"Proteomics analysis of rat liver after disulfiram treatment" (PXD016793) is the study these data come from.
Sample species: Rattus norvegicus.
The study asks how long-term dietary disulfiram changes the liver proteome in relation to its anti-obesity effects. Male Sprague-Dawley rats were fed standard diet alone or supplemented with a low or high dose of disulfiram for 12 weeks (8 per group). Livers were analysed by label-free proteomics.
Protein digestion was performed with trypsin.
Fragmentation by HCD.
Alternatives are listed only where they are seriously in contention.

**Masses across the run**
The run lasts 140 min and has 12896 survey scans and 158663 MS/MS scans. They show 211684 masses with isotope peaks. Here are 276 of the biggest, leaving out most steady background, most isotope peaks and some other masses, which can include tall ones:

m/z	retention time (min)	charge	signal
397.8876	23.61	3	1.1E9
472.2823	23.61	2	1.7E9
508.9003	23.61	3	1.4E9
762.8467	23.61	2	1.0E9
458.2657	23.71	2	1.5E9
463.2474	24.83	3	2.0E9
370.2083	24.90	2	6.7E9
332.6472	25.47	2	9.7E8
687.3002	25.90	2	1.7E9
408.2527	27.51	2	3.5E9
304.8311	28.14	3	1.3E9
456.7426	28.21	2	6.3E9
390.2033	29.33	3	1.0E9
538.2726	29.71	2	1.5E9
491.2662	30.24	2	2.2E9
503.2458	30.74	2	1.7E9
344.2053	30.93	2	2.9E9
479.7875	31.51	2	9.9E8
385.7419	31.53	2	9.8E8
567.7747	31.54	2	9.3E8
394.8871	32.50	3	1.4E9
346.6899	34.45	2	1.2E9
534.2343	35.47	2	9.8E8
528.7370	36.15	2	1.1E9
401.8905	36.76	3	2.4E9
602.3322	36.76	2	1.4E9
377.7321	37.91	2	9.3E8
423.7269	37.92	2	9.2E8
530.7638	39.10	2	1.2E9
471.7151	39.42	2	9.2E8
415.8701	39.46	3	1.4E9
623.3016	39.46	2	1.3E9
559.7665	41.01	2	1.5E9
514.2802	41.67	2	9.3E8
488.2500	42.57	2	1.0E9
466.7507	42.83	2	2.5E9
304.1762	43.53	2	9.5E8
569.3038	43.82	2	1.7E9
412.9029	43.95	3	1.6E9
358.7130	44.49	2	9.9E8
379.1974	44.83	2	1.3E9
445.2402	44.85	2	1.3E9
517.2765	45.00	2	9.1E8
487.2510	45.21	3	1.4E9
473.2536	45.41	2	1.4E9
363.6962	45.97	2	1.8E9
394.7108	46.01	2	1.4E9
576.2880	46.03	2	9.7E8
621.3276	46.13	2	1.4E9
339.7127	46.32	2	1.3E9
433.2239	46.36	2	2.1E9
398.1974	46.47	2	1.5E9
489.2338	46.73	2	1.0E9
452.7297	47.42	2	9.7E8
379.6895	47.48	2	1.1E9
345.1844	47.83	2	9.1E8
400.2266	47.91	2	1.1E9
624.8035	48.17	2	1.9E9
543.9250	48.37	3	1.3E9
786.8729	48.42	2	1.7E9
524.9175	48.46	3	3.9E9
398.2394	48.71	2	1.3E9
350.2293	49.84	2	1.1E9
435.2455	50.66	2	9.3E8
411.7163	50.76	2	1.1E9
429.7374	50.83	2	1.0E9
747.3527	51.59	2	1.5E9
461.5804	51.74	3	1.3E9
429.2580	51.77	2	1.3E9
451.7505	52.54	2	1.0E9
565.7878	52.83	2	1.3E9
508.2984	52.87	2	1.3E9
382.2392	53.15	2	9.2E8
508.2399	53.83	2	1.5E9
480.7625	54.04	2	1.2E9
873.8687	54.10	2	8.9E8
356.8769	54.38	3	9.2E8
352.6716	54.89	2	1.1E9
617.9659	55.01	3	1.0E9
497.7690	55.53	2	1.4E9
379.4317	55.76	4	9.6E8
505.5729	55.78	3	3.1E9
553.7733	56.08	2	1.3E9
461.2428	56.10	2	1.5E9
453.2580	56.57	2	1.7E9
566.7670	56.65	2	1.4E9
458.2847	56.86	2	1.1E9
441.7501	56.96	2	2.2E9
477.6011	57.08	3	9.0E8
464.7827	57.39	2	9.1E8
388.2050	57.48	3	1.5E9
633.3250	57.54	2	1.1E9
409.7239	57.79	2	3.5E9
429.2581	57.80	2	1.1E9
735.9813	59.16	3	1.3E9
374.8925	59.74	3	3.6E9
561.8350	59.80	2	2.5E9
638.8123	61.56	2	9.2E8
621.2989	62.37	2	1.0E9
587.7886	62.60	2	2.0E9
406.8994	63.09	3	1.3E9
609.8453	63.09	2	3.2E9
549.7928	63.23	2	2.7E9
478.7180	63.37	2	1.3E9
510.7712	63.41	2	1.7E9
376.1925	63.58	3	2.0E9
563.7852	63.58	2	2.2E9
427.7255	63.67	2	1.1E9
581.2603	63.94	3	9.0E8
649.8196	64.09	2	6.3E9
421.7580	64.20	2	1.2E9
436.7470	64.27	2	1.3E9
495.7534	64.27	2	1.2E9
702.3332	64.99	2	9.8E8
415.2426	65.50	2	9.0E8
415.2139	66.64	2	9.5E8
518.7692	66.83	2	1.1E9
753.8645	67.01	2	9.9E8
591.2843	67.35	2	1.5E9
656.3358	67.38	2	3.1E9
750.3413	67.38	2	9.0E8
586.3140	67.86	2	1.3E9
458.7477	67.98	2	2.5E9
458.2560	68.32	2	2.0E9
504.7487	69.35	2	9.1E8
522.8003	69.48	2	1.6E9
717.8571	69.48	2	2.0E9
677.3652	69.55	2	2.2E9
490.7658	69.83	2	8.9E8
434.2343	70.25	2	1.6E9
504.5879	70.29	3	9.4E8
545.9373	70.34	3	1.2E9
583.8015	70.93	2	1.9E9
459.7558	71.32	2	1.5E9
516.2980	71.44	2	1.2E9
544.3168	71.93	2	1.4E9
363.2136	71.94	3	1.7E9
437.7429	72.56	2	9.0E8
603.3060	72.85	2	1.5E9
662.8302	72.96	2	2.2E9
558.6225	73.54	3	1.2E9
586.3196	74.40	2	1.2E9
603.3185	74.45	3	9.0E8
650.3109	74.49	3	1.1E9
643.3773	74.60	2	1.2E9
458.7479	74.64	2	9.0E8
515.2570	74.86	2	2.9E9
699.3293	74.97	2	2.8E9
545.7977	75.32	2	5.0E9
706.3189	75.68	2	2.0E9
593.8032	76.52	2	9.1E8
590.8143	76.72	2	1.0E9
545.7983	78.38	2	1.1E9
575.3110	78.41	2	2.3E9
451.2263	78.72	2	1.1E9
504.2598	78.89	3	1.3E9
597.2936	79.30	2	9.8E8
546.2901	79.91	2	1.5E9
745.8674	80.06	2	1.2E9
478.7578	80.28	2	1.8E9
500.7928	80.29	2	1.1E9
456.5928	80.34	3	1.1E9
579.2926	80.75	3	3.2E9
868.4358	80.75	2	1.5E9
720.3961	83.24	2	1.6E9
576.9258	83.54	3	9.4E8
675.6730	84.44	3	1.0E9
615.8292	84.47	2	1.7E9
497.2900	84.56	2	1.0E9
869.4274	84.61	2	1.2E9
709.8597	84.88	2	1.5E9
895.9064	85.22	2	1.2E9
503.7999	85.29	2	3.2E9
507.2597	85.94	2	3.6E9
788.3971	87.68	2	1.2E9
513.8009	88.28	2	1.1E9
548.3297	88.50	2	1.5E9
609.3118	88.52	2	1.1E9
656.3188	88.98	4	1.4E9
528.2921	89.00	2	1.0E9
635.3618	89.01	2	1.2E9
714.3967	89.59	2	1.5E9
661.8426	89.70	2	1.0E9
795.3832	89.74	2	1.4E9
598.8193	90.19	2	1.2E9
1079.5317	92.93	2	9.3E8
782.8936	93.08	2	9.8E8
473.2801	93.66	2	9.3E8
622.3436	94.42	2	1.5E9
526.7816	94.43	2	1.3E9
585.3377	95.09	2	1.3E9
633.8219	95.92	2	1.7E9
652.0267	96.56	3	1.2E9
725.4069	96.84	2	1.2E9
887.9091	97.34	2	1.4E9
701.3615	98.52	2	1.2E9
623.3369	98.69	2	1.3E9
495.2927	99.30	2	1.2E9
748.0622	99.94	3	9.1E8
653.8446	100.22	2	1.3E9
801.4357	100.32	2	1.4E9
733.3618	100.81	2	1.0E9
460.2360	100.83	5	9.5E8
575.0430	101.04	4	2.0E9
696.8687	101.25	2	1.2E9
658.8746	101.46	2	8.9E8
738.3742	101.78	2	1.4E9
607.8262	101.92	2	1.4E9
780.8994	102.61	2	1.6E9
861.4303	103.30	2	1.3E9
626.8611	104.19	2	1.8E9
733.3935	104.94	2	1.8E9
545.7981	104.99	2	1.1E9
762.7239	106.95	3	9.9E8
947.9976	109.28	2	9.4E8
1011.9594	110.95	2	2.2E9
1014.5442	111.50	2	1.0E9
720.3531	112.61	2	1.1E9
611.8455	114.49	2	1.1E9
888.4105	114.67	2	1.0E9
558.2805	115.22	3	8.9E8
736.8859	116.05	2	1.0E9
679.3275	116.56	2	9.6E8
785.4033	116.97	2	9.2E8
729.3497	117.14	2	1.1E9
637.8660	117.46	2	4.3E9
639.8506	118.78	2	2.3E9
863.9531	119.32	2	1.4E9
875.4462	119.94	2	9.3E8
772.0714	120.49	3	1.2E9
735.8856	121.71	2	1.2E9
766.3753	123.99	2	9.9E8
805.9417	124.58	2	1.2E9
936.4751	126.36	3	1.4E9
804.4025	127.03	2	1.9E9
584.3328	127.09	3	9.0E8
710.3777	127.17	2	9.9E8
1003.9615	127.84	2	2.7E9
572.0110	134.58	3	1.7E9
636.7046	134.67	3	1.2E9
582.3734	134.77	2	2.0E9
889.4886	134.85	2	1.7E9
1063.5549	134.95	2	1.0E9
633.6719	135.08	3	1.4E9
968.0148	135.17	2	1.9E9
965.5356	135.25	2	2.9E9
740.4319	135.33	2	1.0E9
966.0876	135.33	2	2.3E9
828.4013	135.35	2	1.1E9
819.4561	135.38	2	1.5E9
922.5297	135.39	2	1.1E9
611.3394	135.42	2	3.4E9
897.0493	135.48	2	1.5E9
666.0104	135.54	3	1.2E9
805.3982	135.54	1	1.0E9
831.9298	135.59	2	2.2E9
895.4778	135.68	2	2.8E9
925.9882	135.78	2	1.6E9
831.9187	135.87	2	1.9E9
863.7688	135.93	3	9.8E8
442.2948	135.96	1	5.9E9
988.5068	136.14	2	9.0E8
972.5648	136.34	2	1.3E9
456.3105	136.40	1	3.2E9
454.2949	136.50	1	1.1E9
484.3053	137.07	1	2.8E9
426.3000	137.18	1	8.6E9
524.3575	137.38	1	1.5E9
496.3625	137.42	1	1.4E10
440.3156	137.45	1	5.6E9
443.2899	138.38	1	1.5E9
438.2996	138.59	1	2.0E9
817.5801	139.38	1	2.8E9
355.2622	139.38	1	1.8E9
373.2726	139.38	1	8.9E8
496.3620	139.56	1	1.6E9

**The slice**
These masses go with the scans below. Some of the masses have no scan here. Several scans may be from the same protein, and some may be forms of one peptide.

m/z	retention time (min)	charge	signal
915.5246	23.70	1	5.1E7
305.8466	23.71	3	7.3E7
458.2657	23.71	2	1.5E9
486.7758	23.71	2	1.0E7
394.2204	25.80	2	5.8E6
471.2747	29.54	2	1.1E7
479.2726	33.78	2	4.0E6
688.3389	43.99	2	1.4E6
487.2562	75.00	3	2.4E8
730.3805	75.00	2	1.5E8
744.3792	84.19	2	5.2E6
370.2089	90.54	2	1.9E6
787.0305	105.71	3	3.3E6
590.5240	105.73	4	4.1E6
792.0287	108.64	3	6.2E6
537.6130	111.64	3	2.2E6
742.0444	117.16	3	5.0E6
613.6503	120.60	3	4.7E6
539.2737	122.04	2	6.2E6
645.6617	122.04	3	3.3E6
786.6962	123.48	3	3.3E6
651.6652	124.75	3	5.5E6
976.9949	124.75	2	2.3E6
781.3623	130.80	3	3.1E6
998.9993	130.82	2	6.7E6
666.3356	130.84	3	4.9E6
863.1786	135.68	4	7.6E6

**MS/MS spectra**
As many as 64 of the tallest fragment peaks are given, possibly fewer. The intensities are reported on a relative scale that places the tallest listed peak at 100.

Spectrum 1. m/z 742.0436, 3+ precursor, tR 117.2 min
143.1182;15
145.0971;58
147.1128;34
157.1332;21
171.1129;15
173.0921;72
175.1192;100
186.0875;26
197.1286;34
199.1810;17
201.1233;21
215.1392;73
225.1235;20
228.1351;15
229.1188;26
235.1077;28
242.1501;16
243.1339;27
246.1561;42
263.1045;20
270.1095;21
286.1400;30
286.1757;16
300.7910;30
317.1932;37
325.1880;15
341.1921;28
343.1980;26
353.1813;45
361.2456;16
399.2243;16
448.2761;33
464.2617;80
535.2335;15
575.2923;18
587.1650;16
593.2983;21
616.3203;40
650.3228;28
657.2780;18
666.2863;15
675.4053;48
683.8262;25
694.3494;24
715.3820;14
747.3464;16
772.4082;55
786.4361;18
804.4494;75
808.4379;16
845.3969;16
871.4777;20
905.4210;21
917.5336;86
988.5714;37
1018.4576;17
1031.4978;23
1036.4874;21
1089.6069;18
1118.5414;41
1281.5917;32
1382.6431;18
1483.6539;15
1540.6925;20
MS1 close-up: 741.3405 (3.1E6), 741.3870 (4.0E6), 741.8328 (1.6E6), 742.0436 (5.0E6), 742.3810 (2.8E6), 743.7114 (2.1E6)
Hits:
1. TAIGIDLGTTYSC[Carbamidomethyl]VGVFQHGK	almost certain
Source protein: Heat shock 70 kDa protein 1B (Hspa1b, P0DMW1)
Marked peaks: 147.1128 y1, 341.1921 y3, 616.3203 y5, 715.3820 y6, 772.4082 y7, 871.4777 y8, 1031.4978 y9, 1118.5414 y10, 1281.5917 y11, 1382.6431 y12, 173.0921 b2, 286.1757 b3, 343.1980 b4, 325.1880 b4-18, 145.0971 a2, 242.1501 int AIG, 286.1400 int GID, 399.2243 int IGID

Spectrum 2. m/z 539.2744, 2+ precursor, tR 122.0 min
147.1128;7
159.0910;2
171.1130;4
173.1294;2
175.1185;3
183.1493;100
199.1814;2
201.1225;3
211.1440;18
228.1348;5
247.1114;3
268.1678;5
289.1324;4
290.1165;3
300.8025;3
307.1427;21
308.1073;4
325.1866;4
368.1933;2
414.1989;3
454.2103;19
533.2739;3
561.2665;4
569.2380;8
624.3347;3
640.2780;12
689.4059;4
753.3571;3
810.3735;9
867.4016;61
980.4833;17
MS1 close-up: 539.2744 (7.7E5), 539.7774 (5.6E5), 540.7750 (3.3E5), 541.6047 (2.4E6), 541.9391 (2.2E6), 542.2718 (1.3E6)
Hits:
1. PIGGLADFC[Carbamidomethyl]K	almost certain
Source protein: Aspartate aminotransferase, mitochondrial (Got2, P00507)
Marked peaks: 147.1128 y1, 307.1427 y2, 454.2103 y3, 569.2380 y4, 640.2780 y5, 753.3571 y6, 810.3735 y7, 867.4016 y8, 980.4833 y9, 211.1440 b2, 268.1678 b3, 325.1866 b4, 624.3347 b7, 289.1324 y2-18, 290.1165 y2-17, 183.1493 a2, 171.1130 int IG, 228.1348 int IGG, 308.1073 int FC[Carbamidomethyl]

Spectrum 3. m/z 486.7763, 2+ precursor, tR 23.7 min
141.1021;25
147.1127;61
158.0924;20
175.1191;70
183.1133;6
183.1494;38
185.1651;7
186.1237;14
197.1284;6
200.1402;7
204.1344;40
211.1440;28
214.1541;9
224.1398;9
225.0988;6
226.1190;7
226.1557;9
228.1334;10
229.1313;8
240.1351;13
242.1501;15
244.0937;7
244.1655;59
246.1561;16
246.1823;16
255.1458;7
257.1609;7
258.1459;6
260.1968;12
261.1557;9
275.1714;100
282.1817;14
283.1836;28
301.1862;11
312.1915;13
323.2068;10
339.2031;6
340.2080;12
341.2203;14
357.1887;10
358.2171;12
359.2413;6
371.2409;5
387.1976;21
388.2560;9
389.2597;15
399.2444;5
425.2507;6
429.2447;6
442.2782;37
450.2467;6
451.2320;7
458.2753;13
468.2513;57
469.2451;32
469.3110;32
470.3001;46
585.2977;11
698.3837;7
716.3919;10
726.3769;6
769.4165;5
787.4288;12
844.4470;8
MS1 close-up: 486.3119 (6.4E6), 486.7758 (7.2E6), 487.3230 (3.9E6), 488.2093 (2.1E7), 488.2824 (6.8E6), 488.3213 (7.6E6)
Hits:
1. K[Carbamidomethyl]AEAQIAGK	highly likely
2. [Carbamidomethyl]-KAEAQIAGK	less likely
These differ only in where the modification sits.
Source protein: Aspartate aminotransferase, mitochondrial (Got2, P00507)
Marked peaks for the first candidate: 147.1127 y1, 204.1344 y2, 275.1714 y3, 388.2560 y4, 716.3919 y7, 787.4288 y8, 257.1609 b2, 585.2977 b5, 698.3837 b6, 769.4165 b7, 186.1237 y2-18, 258.1459 y3-17, 240.1351 b2-17, 242.1501 int IAG

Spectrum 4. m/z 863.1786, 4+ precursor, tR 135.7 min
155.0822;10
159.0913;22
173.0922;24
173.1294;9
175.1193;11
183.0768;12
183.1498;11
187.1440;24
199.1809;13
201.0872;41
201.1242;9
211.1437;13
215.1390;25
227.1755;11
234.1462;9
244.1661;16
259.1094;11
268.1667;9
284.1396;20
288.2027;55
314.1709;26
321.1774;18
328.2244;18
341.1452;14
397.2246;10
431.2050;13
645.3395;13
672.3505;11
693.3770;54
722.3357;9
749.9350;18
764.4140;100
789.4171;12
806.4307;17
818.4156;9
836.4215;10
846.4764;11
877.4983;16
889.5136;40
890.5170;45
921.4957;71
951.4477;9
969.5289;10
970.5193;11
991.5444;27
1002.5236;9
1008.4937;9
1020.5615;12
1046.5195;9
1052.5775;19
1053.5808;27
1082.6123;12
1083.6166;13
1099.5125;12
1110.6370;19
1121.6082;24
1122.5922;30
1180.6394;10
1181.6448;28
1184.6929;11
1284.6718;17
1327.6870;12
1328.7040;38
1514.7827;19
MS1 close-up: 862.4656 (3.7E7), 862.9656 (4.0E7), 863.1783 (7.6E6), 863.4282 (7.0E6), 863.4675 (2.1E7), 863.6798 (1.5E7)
Hits:
1. EALLSSAVDHGSDEVKFWQDLMNIAGTTLSSK	highly likely
Source protein: T-complex protein 1 subunit beta (Cct2, Q5XIM9)
Marked peaks: 234.1462 y2, 321.1774 y3, 693.3770 y7, 764.4140 y8, 877.4983 y9, 991.5444 y10, 1122.5922 y11, 1008.4937 y28(3+), 201.0872 b2, 314.1709 b3, 672.3505 b7, 183.0768 b2-18, 1099.5125 b20-17(2+), 173.0922 a2, 159.0913 imm(W)
Apparently also in the isolation window: IPWFQYPIIYDIR, charge 2, m/z 862.46; its peaks: 175.1193 y1, 211.1437 b2, 288.2027 y2, 397.2246 b3, 889.5136 y7, 1052.5775 y8, 1180.6394 y9

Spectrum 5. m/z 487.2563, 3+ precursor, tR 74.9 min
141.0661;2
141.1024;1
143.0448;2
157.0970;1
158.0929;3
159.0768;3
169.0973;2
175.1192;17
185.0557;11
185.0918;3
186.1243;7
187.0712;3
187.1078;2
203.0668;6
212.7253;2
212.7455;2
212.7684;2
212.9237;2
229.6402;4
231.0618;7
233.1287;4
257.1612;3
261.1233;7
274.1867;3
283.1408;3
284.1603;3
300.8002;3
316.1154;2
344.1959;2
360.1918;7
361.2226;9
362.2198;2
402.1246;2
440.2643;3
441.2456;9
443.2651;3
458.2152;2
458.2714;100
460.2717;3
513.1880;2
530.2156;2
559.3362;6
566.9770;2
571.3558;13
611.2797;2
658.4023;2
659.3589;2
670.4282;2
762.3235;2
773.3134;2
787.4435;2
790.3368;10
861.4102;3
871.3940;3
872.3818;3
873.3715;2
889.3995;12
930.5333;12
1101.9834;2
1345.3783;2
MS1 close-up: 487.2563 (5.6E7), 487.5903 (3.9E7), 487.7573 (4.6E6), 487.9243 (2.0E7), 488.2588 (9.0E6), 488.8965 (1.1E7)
Hits:
1. DDNGKPYVLPSVR	almost certain
Source protein: Aspartate aminotransferase, mitochondrial (Got2, P00507)
Marked peaks: 175.1192 y1, 274.1867 y2, 361.2226 y3, 458.2714 y4, 229.6402 y4(2+), 571.3558 y5, 670.4282 y6, 930.5333 y8, 231.0618 b2, 402.1246 b4, 530.2156 b5, 790.3368 b7, 889.3995 b8, 158.0929 y1-17, 257.1612 y2-17, 344.1959 y3-17, 440.2643 y4-18, 441.2456 y4-17, 513.1880 b5-17, 773.3134 b7-17, 871.3940 b8-18, 872.3818 b8-17, 203.0668 a2, 861.4102 a8, 157.0970 int PS-28, 169.0973 int SV-18, 185.0918 int PS, 186.1243 int GK, 187.1078 int SV, 233.1287 int PY-28, 261.1233 int PY, 284.1603 int PSV, 360.1918 int PYV

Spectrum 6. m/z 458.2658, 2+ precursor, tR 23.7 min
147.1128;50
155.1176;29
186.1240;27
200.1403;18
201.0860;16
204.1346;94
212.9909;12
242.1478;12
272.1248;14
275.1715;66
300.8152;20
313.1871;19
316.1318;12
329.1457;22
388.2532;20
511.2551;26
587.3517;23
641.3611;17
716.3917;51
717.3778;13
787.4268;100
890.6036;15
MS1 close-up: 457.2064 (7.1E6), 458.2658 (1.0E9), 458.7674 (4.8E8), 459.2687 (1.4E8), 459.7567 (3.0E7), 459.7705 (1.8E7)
Relative to scan 3, the neutral mass is about 57.02 Da lighter. Shared peaks include that scan's y1, y2, y3, y4, y7 and y8. Shifted by that mass: scan 3's b2 to 200.1403, b6 to 641.3611.
Hits:
1. KAEAQIAGK	almost certain
Source protein: Aspartate aminotransferase, mitochondrial (Got2, P00507)
Marked peaks: 147.1128 y1, 204.1346 y2, 275.1715 y3, 388.2532 y4, 587.3517 y6, 716.3917 y7, 787.4268 y8, 200.1403 b2, 641.3611 b6, 186.1240 y2-18, 511.2551 b5-17, 201.0860 int AE, 242.1478 int QI, 272.1248 int AEA, 313.1871 int AQI, 329.1457 int EAQ

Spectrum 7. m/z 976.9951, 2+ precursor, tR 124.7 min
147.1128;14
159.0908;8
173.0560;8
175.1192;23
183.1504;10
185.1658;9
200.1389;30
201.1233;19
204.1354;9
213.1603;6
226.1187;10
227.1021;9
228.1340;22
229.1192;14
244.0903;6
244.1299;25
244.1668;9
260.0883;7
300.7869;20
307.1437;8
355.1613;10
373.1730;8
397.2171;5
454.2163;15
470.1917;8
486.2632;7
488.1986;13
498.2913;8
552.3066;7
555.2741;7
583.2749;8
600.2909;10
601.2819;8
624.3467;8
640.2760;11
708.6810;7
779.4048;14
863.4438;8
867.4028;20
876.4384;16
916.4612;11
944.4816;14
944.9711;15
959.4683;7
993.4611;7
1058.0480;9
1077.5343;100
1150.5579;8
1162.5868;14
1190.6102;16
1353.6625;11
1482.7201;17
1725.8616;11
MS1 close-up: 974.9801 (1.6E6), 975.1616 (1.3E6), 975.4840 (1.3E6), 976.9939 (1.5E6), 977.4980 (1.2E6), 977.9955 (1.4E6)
Compared with scan 2, the neutral mass is about 875.44 Da heavier. The peaks in common include scan 2's y1, y2, y3, y5 and y8.
Hits:
1. NLDKEYLPIGGLADFC[Carbamidomethyl]K	almost certain
Source protein: Aspartate aminotransferase, mitochondrial (Got2, P00507)
Marked peaks: 147.1128 y1, 307.1437 y2, 454.2163 y3, 640.2760 y5, 867.4028 y8, 1077.5343 y10, 1190.6102 y11, 1353.6625 y12, 1482.7201 y13, 1725.8616 y15, 863.4438 y15(2+), 228.1340 b2, 600.2909 b5, 876.4384 b7, 583.2749 b5-17, 200.1389 a2, 201.1233 int LD-28, 229.1192 int LD, 244.1299 int DK, 355.1613 int DKE-18, 373.1730 int DKE

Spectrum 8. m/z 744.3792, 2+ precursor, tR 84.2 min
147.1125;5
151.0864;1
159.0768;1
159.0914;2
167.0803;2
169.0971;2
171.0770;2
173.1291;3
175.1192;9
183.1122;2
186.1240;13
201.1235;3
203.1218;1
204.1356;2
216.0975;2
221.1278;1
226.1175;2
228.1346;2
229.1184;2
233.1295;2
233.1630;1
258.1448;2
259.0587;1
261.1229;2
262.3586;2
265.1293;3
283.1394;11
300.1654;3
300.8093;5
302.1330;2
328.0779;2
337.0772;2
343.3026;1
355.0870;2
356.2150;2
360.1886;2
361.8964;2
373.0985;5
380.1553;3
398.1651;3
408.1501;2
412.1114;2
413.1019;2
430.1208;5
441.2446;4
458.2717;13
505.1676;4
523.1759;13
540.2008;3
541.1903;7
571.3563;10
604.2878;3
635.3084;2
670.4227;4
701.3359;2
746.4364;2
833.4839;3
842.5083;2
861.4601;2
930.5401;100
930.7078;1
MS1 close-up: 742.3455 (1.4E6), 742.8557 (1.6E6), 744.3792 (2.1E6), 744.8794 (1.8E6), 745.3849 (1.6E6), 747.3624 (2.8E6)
Against scan 5, the neutral mass is about 28.00 Da heavier. Shared peaks include scan 5's y1, y4, y5, y6 and y8. Moved by the same mass: that scan's b2 to 259.0587, b4 to 430.1208.
Hits:
1. [Formyl]-DDNGKPYVLPSVR	highly likely
Source protein: Aspartate aminotransferase, mitochondrial (Got2, P00507)
Marked peaks: 175.1192 y1, 458.2717 y4, 571.3563 y5, 670.4227 y6, 833.4839 y7, 930.5401 y8, 259.0587 b2, 373.0985 b3, 430.1208 b4, 441.2446 y4-17, 355.0870 b3-18, 412.1114 b4-18, 540.2008 b5-18, 541.1903 b5-17, 186.1240 int GK, 233.1295 int PY-28, 261.1229 int PY, 300.1654 int NGK, 360.1886 int PYV

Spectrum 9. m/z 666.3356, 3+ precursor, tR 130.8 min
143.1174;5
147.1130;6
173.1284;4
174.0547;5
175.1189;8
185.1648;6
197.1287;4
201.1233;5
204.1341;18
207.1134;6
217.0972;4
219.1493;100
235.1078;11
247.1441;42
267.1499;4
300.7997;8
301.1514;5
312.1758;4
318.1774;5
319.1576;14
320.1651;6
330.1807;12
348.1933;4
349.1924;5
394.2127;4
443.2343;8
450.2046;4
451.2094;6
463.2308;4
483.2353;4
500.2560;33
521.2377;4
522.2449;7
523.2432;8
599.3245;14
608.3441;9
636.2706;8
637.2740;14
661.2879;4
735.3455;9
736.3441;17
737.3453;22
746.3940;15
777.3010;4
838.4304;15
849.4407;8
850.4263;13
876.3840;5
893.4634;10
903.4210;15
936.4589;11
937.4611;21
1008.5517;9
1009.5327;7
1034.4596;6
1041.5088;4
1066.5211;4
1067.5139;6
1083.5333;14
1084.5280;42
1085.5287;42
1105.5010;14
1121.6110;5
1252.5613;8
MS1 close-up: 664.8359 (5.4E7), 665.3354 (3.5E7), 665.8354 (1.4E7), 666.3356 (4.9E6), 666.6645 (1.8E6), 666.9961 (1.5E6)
Hits:
1. EGSIGDM[Oxidation]AVLGITESFQVK	highly likely
Source protein: T-complex protein 1 subunit beta (Cct2, Q5XIM9)
Marked peaks: 147.1130 y1, 608.3441 y5, 838.4304 y7, 1008.5517 y9, 1121.6110 y10, 777.3010 b8, 876.3840 b9
Apparently also in the isolation window: RLDMELEM[Oxidation]AFFVGPGNR, charge 3, m/z 666.66; its peaks: 175.1189 y1, 443.2343 y4, 500.2560 y5, 599.3245 y6, 746.3940 y7, 893.4634 y8, 1034.4596 b8, 1105.5010 b9

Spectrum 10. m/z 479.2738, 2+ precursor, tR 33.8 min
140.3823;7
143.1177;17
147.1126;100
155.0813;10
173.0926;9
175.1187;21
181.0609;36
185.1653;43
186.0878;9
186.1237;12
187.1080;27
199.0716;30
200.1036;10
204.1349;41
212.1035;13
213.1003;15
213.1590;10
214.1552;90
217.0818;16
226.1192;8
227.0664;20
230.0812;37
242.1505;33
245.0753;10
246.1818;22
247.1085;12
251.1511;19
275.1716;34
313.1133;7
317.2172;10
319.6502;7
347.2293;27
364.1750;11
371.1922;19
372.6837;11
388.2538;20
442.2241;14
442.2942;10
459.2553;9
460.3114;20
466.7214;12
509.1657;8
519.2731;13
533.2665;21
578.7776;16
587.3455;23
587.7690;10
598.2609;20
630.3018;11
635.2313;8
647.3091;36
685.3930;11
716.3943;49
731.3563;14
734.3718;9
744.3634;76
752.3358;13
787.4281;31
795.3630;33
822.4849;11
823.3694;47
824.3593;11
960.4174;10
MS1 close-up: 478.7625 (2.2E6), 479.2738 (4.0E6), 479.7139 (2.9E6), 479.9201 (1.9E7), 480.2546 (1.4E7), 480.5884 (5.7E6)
Compared with scan 3, the neutral mass is about 15.00 Da lighter. The peaks in common include scan 3's y1, y2, y3, y4, y7 and y8. Shifted by that mass: scan 3's b2 to 242.1505.
Hits:
1. K[Acetyl]AEAQIAGK	highly likely
2. [Acetyl]-KAEAQIAGK	less likely
These differ only in where the modification sits.
Source protein: Aspartate aminotransferase, mitochondrial (Got2, P00507)
Marked peaks for the first candidate: 147.1126 y1, 204.1349 y2, 275.1716 y3, 388.2538 y4, 587.3455 y6, 716.3943 y7, 787.4281 y8, 242.1505 b2, 371.1922 b3, 442.2241 b4, 186.1237 y2-18, 187.1080 y2-17, 143.1177 a1, 214.1552 a2

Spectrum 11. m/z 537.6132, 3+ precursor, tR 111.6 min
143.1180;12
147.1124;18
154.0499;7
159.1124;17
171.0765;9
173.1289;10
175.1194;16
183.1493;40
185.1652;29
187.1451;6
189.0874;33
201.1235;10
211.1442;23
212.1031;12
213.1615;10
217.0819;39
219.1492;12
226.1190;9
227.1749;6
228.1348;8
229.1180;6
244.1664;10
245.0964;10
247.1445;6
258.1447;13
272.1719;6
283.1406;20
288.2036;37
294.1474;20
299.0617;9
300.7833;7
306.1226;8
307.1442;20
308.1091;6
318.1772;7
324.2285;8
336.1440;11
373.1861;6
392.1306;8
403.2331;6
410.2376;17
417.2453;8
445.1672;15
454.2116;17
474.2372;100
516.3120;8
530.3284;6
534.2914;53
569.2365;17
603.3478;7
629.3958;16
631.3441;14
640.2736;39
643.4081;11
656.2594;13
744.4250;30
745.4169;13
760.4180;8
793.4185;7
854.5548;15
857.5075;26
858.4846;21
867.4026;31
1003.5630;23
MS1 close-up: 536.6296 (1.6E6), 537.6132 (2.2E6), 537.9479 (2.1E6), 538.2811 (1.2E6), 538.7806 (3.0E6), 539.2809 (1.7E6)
Against scan 7, this peptide measures about 342.16 Da lighter. The peaks in common include scan 7's y1, y2, y3, y5 and y8. Moved by the same mass: that scan's b7 to 534.2914 (b4 here).
Hits:
1. KEYLPIGGLADFC[Carbamidomethyl]K	almost certain
Source protein: Aspartate aminotransferase, mitochondrial (Got2, P00507)
Marked peaks: 147.1124 y1, 307.1442 y2, 454.2116 y3, 569.2365 y4, 640.2736 y5, 867.4026 y8, 258.1447 b2, 534.2914 b4, 631.3441 b5, 744.4250 b6, 603.3478 a5, 228.1348 int IGG, 324.2285 int LPI

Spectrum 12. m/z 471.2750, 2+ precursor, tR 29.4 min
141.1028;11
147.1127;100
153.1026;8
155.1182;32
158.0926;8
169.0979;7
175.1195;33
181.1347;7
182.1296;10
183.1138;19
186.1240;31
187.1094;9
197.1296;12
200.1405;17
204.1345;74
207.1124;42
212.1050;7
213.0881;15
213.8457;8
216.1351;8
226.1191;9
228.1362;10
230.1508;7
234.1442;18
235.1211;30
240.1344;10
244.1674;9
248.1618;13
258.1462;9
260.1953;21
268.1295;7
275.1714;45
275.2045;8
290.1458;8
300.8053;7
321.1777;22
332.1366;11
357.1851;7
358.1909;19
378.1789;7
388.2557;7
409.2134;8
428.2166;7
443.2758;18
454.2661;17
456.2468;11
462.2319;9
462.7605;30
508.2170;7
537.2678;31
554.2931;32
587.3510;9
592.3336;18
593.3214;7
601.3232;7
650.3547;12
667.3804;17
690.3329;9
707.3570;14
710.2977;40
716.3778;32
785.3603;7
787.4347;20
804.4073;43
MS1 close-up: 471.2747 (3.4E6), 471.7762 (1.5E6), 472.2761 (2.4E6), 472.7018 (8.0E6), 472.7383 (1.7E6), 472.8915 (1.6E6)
Relative to scan 6, this peptide measures about 26.02 Da heavier. Recurring here: scan 6's y1, y2, y3, y4, y6 and y8. Moved by the same mass: scan 6's b6 to 667.3804.
Hits:
1. [Delta:H(2)C(2)]-KAEAQIAGK	highly likely
Source protein: Aspartate aminotransferase, mitochondrial (Got2, P00507)
Marked peaks: 147.1127 y1, 204.1345 y2, 275.1714 y3, 388.2557 y4, 587.3510 y6, 787.4347 y8, 155.1182 b1, 554.2931 b5, 667.3804 b6, 186.1240 y2-18, 187.1094 y2-17, 258.1462 y3-17, 537.2678 b5-17, 650.3547 b6-17, 462.7605 parent-17(2+)

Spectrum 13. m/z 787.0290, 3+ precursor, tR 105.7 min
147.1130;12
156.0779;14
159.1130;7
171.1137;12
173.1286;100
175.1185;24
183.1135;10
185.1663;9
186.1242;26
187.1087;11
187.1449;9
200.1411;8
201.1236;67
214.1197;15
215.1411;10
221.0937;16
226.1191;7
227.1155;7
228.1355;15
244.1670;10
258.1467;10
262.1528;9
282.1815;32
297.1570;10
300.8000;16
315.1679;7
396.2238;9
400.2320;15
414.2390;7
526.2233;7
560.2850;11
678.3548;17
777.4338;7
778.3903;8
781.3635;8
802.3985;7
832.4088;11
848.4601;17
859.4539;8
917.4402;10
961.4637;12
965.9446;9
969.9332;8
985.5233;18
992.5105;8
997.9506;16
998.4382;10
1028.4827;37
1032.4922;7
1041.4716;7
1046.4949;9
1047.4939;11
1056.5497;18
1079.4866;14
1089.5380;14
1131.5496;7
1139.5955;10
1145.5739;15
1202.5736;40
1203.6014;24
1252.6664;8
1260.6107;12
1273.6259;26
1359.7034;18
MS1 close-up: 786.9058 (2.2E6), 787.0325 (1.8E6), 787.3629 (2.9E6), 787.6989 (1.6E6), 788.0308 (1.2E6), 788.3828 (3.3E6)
Hits:
1. TVYGGGC[Carbamidomethyl]SEMLM[Oxidation]AHAVTMLASR picked at isotope +1	highly likely
Source protein: T-complex protein 1 subunit beta (Cct2, Q5XIM9)
Marked peaks: 175.1185 y1, 262.1528 y2, 678.3548 y6, 777.4338 y7, 848.4601 y8, 985.5233 y9, 1056.5497 y10, 1203.6014 y11, 832.4088 y15(2+), 997.9506 y19(2+), 1079.4866 y20(2+), 201.1236 b2, 560.2850 y5-17, 1139.5955 y11-64, 965.9446 y19-64(2+), 183.1135 b2-18, 173.1286 a2

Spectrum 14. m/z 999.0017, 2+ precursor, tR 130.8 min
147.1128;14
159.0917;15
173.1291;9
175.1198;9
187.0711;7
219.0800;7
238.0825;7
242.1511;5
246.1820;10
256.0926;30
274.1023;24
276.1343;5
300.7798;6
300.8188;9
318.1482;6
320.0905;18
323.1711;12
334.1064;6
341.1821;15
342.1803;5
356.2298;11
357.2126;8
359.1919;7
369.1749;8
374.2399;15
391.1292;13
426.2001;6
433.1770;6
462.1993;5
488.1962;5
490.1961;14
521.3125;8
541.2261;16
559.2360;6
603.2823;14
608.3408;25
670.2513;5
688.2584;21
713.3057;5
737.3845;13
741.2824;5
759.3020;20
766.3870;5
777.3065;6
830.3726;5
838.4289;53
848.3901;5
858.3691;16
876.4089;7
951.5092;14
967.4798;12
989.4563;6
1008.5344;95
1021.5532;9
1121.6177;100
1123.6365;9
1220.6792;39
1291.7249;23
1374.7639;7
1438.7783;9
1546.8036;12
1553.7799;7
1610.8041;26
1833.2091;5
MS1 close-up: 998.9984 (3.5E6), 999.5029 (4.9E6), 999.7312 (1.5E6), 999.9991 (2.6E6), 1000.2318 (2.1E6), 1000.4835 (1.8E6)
Same neutral mass as scan 9, in a different charge state and at about the same time. The peaks in common include that scan's b8, y1, y5, y7, y9 and y10.
Hits:
1. EGSIGDM[Oxidation]AVLGITESFQVK	almost certain
Source protein: T-complex protein 1 subunit beta (Cct2, Q5XIM9)
Marked peaks: 147.1128 y1, 246.1820 y2, 374.2399 y3, 521.3125 y4, 608.3408 y5, 737.3845 y6, 838.4289 y7, 951.5092 y8, 1008.5344 y9, 1121.6177 y10, 1220.6792 y11, 1291.7249 y12, 1438.7783 y13, 1553.7799 y14, 1610.8041 y15, 187.0711 b2, 274.1023 b3, 559.2360 b6, 777.3065 b8, 989.4563 b10, 356.2298 y3-18, 357.2126 y3-17, 1374.7639 y13-64, 1546.8036 y15-64, 256.0926 b3-18, 369.1749 b4-18, 426.2001 b5-18, 541.2261 b6-18, 688.2584 b7-18, 713.3057 b8-64, 759.3020 b8-18, 858.3691 b9-18, 219.0800 int M[Oxidation]A, 276.1343 int FQ, 318.1482 int M[Oxidation]AV, 320.0905 int GDM[Oxidation], 334.1064 int DM[Oxidation]A, 391.1292 int GDM[Oxidation]A, 433.1770 int IGDM[Oxidation]

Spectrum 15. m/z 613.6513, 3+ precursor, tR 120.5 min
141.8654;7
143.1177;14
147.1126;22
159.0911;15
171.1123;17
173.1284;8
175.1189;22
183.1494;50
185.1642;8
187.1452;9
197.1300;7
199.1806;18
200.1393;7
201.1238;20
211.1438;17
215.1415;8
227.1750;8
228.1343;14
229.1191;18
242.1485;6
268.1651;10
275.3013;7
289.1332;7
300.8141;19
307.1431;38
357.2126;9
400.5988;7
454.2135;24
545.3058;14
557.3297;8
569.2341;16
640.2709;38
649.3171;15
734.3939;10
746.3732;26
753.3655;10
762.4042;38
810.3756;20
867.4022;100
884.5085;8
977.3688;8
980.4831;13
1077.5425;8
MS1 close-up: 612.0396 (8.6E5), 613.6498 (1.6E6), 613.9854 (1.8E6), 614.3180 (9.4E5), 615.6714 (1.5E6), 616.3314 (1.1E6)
Against scan 7, this peptide measures about 114.04 Da lighter. Recurring here: scan 7's y1, y2, y3, y5, y8 and y10. Shifted by that mass: that scan's b7 to 762.4042 (b6 here).
Hits:
1. LDKEYLPIGGLADFC[Carbamidomethyl]K	almost certain
Source protein: Aspartate aminotransferase, mitochondrial (Got2, P00507)
Marked peaks: 147.1126 y1, 307.1431 y2, 454.2135 y3, 569.2341 y4, 640.2709 y5, 753.3655 y6, 810.3756 y7, 867.4022 y8, 980.4831 y9, 1077.5425 y10, 229.1191 b2, 357.2126 b3, 649.3171 b5, 762.4042 b6, 289.1332 y2-18, 201.1238 a2, 143.1177 int IG-28, 171.1123 int IG, 183.1494 int LP-28, 211.1438 int LP, 228.1343 int IGG, 242.1485 int GLA, 268.1651 int PIG

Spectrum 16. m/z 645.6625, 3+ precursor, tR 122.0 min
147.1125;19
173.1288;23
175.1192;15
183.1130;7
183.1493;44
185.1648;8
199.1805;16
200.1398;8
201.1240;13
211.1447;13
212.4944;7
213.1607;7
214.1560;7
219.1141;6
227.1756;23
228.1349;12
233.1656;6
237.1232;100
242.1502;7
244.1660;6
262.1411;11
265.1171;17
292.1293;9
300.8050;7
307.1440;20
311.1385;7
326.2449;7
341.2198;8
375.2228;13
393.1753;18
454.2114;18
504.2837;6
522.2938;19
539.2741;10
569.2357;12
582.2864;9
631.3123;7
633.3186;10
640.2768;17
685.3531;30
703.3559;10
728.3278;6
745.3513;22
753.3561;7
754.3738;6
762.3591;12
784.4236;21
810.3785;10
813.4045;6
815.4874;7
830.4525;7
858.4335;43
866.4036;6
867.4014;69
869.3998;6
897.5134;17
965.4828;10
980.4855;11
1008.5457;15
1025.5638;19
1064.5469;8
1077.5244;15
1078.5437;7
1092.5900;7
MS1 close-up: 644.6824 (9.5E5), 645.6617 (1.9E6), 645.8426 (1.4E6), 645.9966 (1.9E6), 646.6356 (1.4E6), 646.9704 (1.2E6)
Against scan 7, this peptide measures about 18.01 Da lighter. Shared peaks include scan 7's b2, y1, y2, y3, y5 and y8. Moved by the same mass: that scan's b5 to 582.2864, b7 to 858.4335.
Hits:
1. NLD[Dehydrated]KEYLPIGGLADFC[Carbamidomethyl]K	more likely than not
2. NLDKE[Dehydrated]YLPIGGLADFC[Carbamidomethyl]K	less likely
These differ only in where the modification sits.
Source protein: Aspartate aminotransferase, mitochondrial (Got2, P00507)
Marked peaks for the first candidate: 147.1125 y1, 307.1440 y2, 454.2114 y3, 569.2357 y4, 640.2768 y5, 753.3561 y6, 810.3785 y7, 867.4014 y8, 980.4855 y9, 539.2741 y10(2+), 228.1349 b2, 582.2864 b5, 745.3513 b6, 858.4335 b7, 728.3278 b6-17, 200.1398 a2, 242.1502 int GLA, 341.2198 int IGGL

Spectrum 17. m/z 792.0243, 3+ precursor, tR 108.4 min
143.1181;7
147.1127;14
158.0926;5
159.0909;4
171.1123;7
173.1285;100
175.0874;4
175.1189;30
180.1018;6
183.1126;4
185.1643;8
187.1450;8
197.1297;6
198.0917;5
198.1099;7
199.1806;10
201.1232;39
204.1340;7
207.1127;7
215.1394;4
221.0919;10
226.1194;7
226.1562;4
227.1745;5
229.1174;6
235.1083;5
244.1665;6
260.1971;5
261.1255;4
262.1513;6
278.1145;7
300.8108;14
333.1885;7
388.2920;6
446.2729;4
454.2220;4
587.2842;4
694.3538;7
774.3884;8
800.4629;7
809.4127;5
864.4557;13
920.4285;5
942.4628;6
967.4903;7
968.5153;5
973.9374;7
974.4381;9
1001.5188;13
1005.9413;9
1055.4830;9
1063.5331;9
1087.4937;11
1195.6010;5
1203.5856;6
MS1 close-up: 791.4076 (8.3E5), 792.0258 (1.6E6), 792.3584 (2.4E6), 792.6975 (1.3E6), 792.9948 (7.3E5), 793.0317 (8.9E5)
Hits:
1. TVYGGGC[Carbamidomethyl]SEM[Oxidation]LMAHAVTM[Oxidation]LASR	more likely than not
2. TVYGGGC[Carbamidomethyl]SEMLM[Oxidation]AHAVTM[Oxidation]LASR	less likely
These differ only in where the modification sits.
Source protein: T-complex protein 1 subunit beta (Cct2, Q5XIM9)
Marked peaks for the first candidate: 175.1189 y1, 262.1513 y2, 333.1885 y3, 446.2729 y4, 694.3538 y6, 864.4557 y8, 1001.5188 y9, 1203.5856 y11, 1005.9413 y19(2+), 201.1232 b2, 158.0926 y1-17, 800.4629 y8-64, 183.1126 b2-18, 173.1285 a2, 143.1181 int AV-28, 171.1123 int AV, 221.0919 int YG, 261.1255 int M[Oxidation]L, 278.1145 int YGG

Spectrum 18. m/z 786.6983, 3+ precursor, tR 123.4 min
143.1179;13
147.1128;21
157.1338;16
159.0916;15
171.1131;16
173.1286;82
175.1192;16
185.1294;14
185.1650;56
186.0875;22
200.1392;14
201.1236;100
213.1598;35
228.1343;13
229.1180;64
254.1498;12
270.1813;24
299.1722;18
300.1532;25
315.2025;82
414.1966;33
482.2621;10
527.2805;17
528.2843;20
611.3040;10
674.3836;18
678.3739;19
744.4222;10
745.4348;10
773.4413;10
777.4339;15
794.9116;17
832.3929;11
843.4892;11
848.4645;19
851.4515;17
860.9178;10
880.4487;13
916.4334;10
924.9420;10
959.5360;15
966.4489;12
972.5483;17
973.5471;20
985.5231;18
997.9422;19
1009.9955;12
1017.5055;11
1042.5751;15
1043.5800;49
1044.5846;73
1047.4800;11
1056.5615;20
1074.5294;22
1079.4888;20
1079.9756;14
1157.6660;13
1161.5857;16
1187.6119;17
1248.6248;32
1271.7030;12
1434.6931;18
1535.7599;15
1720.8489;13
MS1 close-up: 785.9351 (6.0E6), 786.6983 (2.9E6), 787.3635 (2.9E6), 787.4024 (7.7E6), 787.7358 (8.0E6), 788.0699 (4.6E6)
Hits:
1. TVYGGGC[Carbamidomethyl]SEM[Oxidation]LMAHAVTMLASR	more likely than not
2. TVYGGGC[Carbamidomethyl]SEMLM[Oxidation]AHAVTMLASR	less likely
These differ only in where the modification sits.
Source protein: T-complex protein 1 subunit beta (Cct2, Q5XIM9)
Marked peaks for the first candidate: 175.1192 y1, 777.4339 y7, 848.4645 y8, 985.5231 y9, 1056.5615 y10, 1187.6119 y11, 832.3929 y15(2+), 997.9422 y19(2+), 1079.4888 y20(2+), 201.1236 b2, 1047.4800 y20-64(2+), 173.1286 a2
Apparently also in the isolation window: LVEGLQGQTWSSDWVEELRK, charge 3, m/z 787.40; its peaks: 147.1128 y1, 213.1598 b2, 674.3836 y5, 959.5360 y7, 1161.5857 y9, 1248.6248 y10, 1434.6931 y11

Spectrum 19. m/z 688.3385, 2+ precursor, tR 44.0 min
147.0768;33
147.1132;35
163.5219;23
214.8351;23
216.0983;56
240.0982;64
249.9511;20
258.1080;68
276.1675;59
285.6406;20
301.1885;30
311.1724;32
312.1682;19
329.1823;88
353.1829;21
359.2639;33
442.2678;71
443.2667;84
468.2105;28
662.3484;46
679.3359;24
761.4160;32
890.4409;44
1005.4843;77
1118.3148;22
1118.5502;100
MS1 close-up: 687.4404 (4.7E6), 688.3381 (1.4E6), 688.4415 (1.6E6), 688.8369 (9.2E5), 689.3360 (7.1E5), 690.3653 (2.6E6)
Hits:
1. EQLDEVEKETR	almost certain
Source protein: Intersectin-1 (Itsn1, Q9WVE9)
Marked peaks: 276.1675 y2, 662.3484 y5, 761.4160 y6, 890.4409 y7, 1005.4843 y8, 1118.5502 y9, 258.1080 b2, 240.0982 b2-18, 353.1829 b3-18, 468.2105 b4-18, 679.3359 parent-18(2+)

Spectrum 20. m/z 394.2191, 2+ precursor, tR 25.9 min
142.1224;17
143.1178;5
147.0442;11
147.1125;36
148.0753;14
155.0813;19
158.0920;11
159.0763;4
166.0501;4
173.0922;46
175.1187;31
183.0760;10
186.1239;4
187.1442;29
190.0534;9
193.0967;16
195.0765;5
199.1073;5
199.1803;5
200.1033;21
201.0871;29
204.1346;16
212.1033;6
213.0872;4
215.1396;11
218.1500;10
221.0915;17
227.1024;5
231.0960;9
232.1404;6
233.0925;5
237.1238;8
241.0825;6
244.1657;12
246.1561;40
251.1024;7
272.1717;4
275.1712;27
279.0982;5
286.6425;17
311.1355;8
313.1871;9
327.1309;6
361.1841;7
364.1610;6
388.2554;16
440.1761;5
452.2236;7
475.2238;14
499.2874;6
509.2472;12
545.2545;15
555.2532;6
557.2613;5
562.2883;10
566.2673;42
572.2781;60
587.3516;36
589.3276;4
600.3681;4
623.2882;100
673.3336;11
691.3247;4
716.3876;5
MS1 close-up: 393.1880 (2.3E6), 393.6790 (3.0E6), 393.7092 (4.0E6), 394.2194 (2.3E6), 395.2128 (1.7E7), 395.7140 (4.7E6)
Compared with scan 6, this peptide measures about 128.09 Da lighter. The peaks in common include scan 6's y1, y2, y3, y4, y6 and y7.
Hits:
1. AEAQIAGK	almost certain
Source protein: Aspartate aminotransferase, mitochondrial (Got2, P00507)
Marked peaks: 147.1125 y1, 204.1346 y2, 275.1712 y3, 388.2554 y4, 587.3516 y6, 716.3876 y7, 201.0871 b2, 186.1239 y2-18, 499.2874 y5-17, 183.0760 b2-18, 173.0922 a2, 313.1871 int AQI

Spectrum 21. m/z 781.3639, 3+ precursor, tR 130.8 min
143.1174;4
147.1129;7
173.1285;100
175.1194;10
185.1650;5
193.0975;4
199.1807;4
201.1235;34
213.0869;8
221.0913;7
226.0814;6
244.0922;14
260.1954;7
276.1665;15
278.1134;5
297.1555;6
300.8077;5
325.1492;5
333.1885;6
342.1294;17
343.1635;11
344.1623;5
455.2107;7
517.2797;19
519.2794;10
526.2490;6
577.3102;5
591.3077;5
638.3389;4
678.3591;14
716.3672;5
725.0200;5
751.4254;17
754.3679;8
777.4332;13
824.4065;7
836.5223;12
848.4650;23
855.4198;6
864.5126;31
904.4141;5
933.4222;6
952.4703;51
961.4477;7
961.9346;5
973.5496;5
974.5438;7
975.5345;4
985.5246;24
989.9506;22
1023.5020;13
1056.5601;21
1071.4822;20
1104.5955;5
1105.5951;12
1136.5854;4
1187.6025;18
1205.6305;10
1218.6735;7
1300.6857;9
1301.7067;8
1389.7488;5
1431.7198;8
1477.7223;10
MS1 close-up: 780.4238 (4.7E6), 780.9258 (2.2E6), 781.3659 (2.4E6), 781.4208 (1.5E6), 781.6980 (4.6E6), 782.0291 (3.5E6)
Hits:
1. TVYGGGC[Carbamidomethyl]SEMLMAHAVTMLASR	almost certain
Source protein: T-complex protein 1 subunit beta (Cct2, Q5XIM9)
Marked peaks: 175.1194 y1, 333.1885 y3, 577.3102 y5, 678.3591 y6, 777.4332 y7, 848.4650 y8, 985.5246 y9, 1056.5601 y10, 1187.6025 y11, 1300.6857 y12, 1431.7198 y13, 716.3672 y13(2+), 824.4065 y15(2+), 904.4141 y16(2+), 961.4477 y18(2+), 989.9506 y19(2+), 1071.4822 y20(2+), 201.1235 b2, 173.1285 a2, 193.0975 int YG-28, 221.0913 int YG, 278.1134 int YGG

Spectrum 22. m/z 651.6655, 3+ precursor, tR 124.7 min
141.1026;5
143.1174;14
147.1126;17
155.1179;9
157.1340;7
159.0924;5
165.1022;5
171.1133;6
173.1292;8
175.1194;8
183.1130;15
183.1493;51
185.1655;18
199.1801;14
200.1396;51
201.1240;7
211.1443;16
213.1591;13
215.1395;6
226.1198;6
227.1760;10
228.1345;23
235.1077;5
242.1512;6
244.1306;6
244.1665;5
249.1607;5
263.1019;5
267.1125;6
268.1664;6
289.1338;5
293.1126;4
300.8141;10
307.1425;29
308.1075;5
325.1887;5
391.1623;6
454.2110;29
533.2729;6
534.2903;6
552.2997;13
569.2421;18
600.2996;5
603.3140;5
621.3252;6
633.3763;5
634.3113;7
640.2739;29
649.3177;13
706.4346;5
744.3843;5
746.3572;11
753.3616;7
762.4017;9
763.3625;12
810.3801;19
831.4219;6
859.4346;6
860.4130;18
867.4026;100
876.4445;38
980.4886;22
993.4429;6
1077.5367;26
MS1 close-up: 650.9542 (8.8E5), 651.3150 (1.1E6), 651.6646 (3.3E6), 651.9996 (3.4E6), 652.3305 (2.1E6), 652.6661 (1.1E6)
Same neutral mass as scan 7, at another charge and at about the same time. Shared peaks include scan 7's b5, b7, y1, y2, y3, y5, y8 and y10.
Hits:
1. NLDKEYLPIGGLADFC[Carbamidomethyl]K	almost certain
Source protein: Aspartate aminotransferase, mitochondrial (Got2, P00507)
Marked peaks: 147.1126 y1, 307.1425 y2, 454.2110 y3, 569.2421 y4, 640.2739 y5, 753.3616 y6, 810.3801 y7, 867.4026 y8, 980.4886 y9, 1077.5367 y10, 228.1345 b2, 600.2996 b5, 763.3625 b6, 876.4445 b7, 289.1338 y2-18, 200.1396 a2, 143.1174 int IG-28, 171.1133 int IG, 183.1493 int LP-28, 211.1443 int LP, 235.1077 int DF-28, 242.1512 int GLA, 244.1306 int DK, 263.1019 int DF, 268.1664 int PIG, 293.1126 int EY, 308.1075 int FC[Carbamidomethyl], 325.1887 int PIGG, 534.2903 int KEYL

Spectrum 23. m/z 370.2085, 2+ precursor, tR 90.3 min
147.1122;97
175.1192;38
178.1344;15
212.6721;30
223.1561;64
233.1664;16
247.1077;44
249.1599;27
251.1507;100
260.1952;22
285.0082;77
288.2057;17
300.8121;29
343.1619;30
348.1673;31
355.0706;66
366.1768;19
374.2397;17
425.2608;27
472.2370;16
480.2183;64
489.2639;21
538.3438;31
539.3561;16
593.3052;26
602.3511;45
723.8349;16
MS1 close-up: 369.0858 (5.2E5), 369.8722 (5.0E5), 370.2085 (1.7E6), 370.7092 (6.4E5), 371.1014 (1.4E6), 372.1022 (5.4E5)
Hits: unidentified

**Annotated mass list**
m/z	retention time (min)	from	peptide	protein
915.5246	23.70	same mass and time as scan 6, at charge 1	KAEAQIAGK	Got2
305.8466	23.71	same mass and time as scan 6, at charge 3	KAEAQIAGK	Got2
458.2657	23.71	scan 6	KAEAQIAGK	Got2
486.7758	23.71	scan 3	K[Carbamidomethyl]AEAQIAGK (site uncertain)	Got2
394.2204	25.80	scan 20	AEAQIAGK	Got2
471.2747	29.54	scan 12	[Delta:H(2)C(2)]-KAEAQIAGK	Got2
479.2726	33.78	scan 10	K[Acetyl]AEAQIAGK (site uncertain)	Got2
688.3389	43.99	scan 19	EQLDEVEKETR	Itsn1
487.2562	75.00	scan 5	DDNGKPYVLPSVR	Got2
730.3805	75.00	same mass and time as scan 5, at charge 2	DDNGKPYVLPSVR	Got2
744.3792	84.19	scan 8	[Formyl]-DDNGKPYVLPSVR	Got2
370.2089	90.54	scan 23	unassigned	-
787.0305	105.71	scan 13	TVYGGGC[Carbamidomethyl]SEMLM[Oxidation]AHAVTMLASR picked at isotope +1	Cct2
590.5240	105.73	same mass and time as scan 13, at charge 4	TVYGGGC[Carbamidomethyl]SEMLM[Oxidation]AHAVTMLASR picked at isotope +1	Cct2
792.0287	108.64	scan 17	TVYGGGC[Carbamidomethyl]SEM[Oxidation]LMAHAVTM[Oxidation]LASR (site uncertain)	Cct2
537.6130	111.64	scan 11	KEYLPIGGLADFC[Carbamidomethyl]K	Got2
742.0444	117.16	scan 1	TAIGIDLGTTYSC[Carbamidomethyl]VGVFQHGK	Hspa1b
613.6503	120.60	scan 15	LDKEYLPIGGLADFC[Carbamidomethyl]K	Got2
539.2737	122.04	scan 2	PIGGLADFC[Carbamidomethyl]K	Got2
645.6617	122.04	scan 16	NLD[Dehydrated]KEYLPIGGLADFC[Carbamidomethyl]K (site uncertain)	Got2
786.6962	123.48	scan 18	TVYGGGC[Carbamidomethyl]SEM[Oxidation]LMAHAVTMLASR (site uncertain)	Cct2
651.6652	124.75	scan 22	NLDKEYLPIGGLADFC[Carbamidomethyl]K	Got2
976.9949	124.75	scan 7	NLDKEYLPIGGLADFC[Carbamidomethyl]K	Got2
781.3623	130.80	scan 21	TVYGGGC[Carbamidomethyl]SEMLMAHAVTMLASR	Cct2
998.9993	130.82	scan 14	EGSIGDM[Oxidation]AVLGITESFQVK	Cct2
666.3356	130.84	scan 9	EGSIGDM[Oxidation]AVLGITESFQVK	Cct2
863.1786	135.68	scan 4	EALLSSAVDHGSDEVKFWQDLMNIAGTTLSSK	Cct2

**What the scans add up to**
- Scans 2, 3, 5, 6, 7, 8, 10, 11, 12, 15, 16, 20 and 22: 7 peptides of Aspartate aminotransferase, mitochondrial (Got2, P00507). These scans cover residues 69-107 of its 430 residues.
- Scans 4, 9, 13, 14, 17, 18 and 21: 3 peptides of T-complex protein 1 subunit beta (Cct2, Q5XIM9). These scans cover residues 139-170, 406-427 and 482-500 of its 535 residues.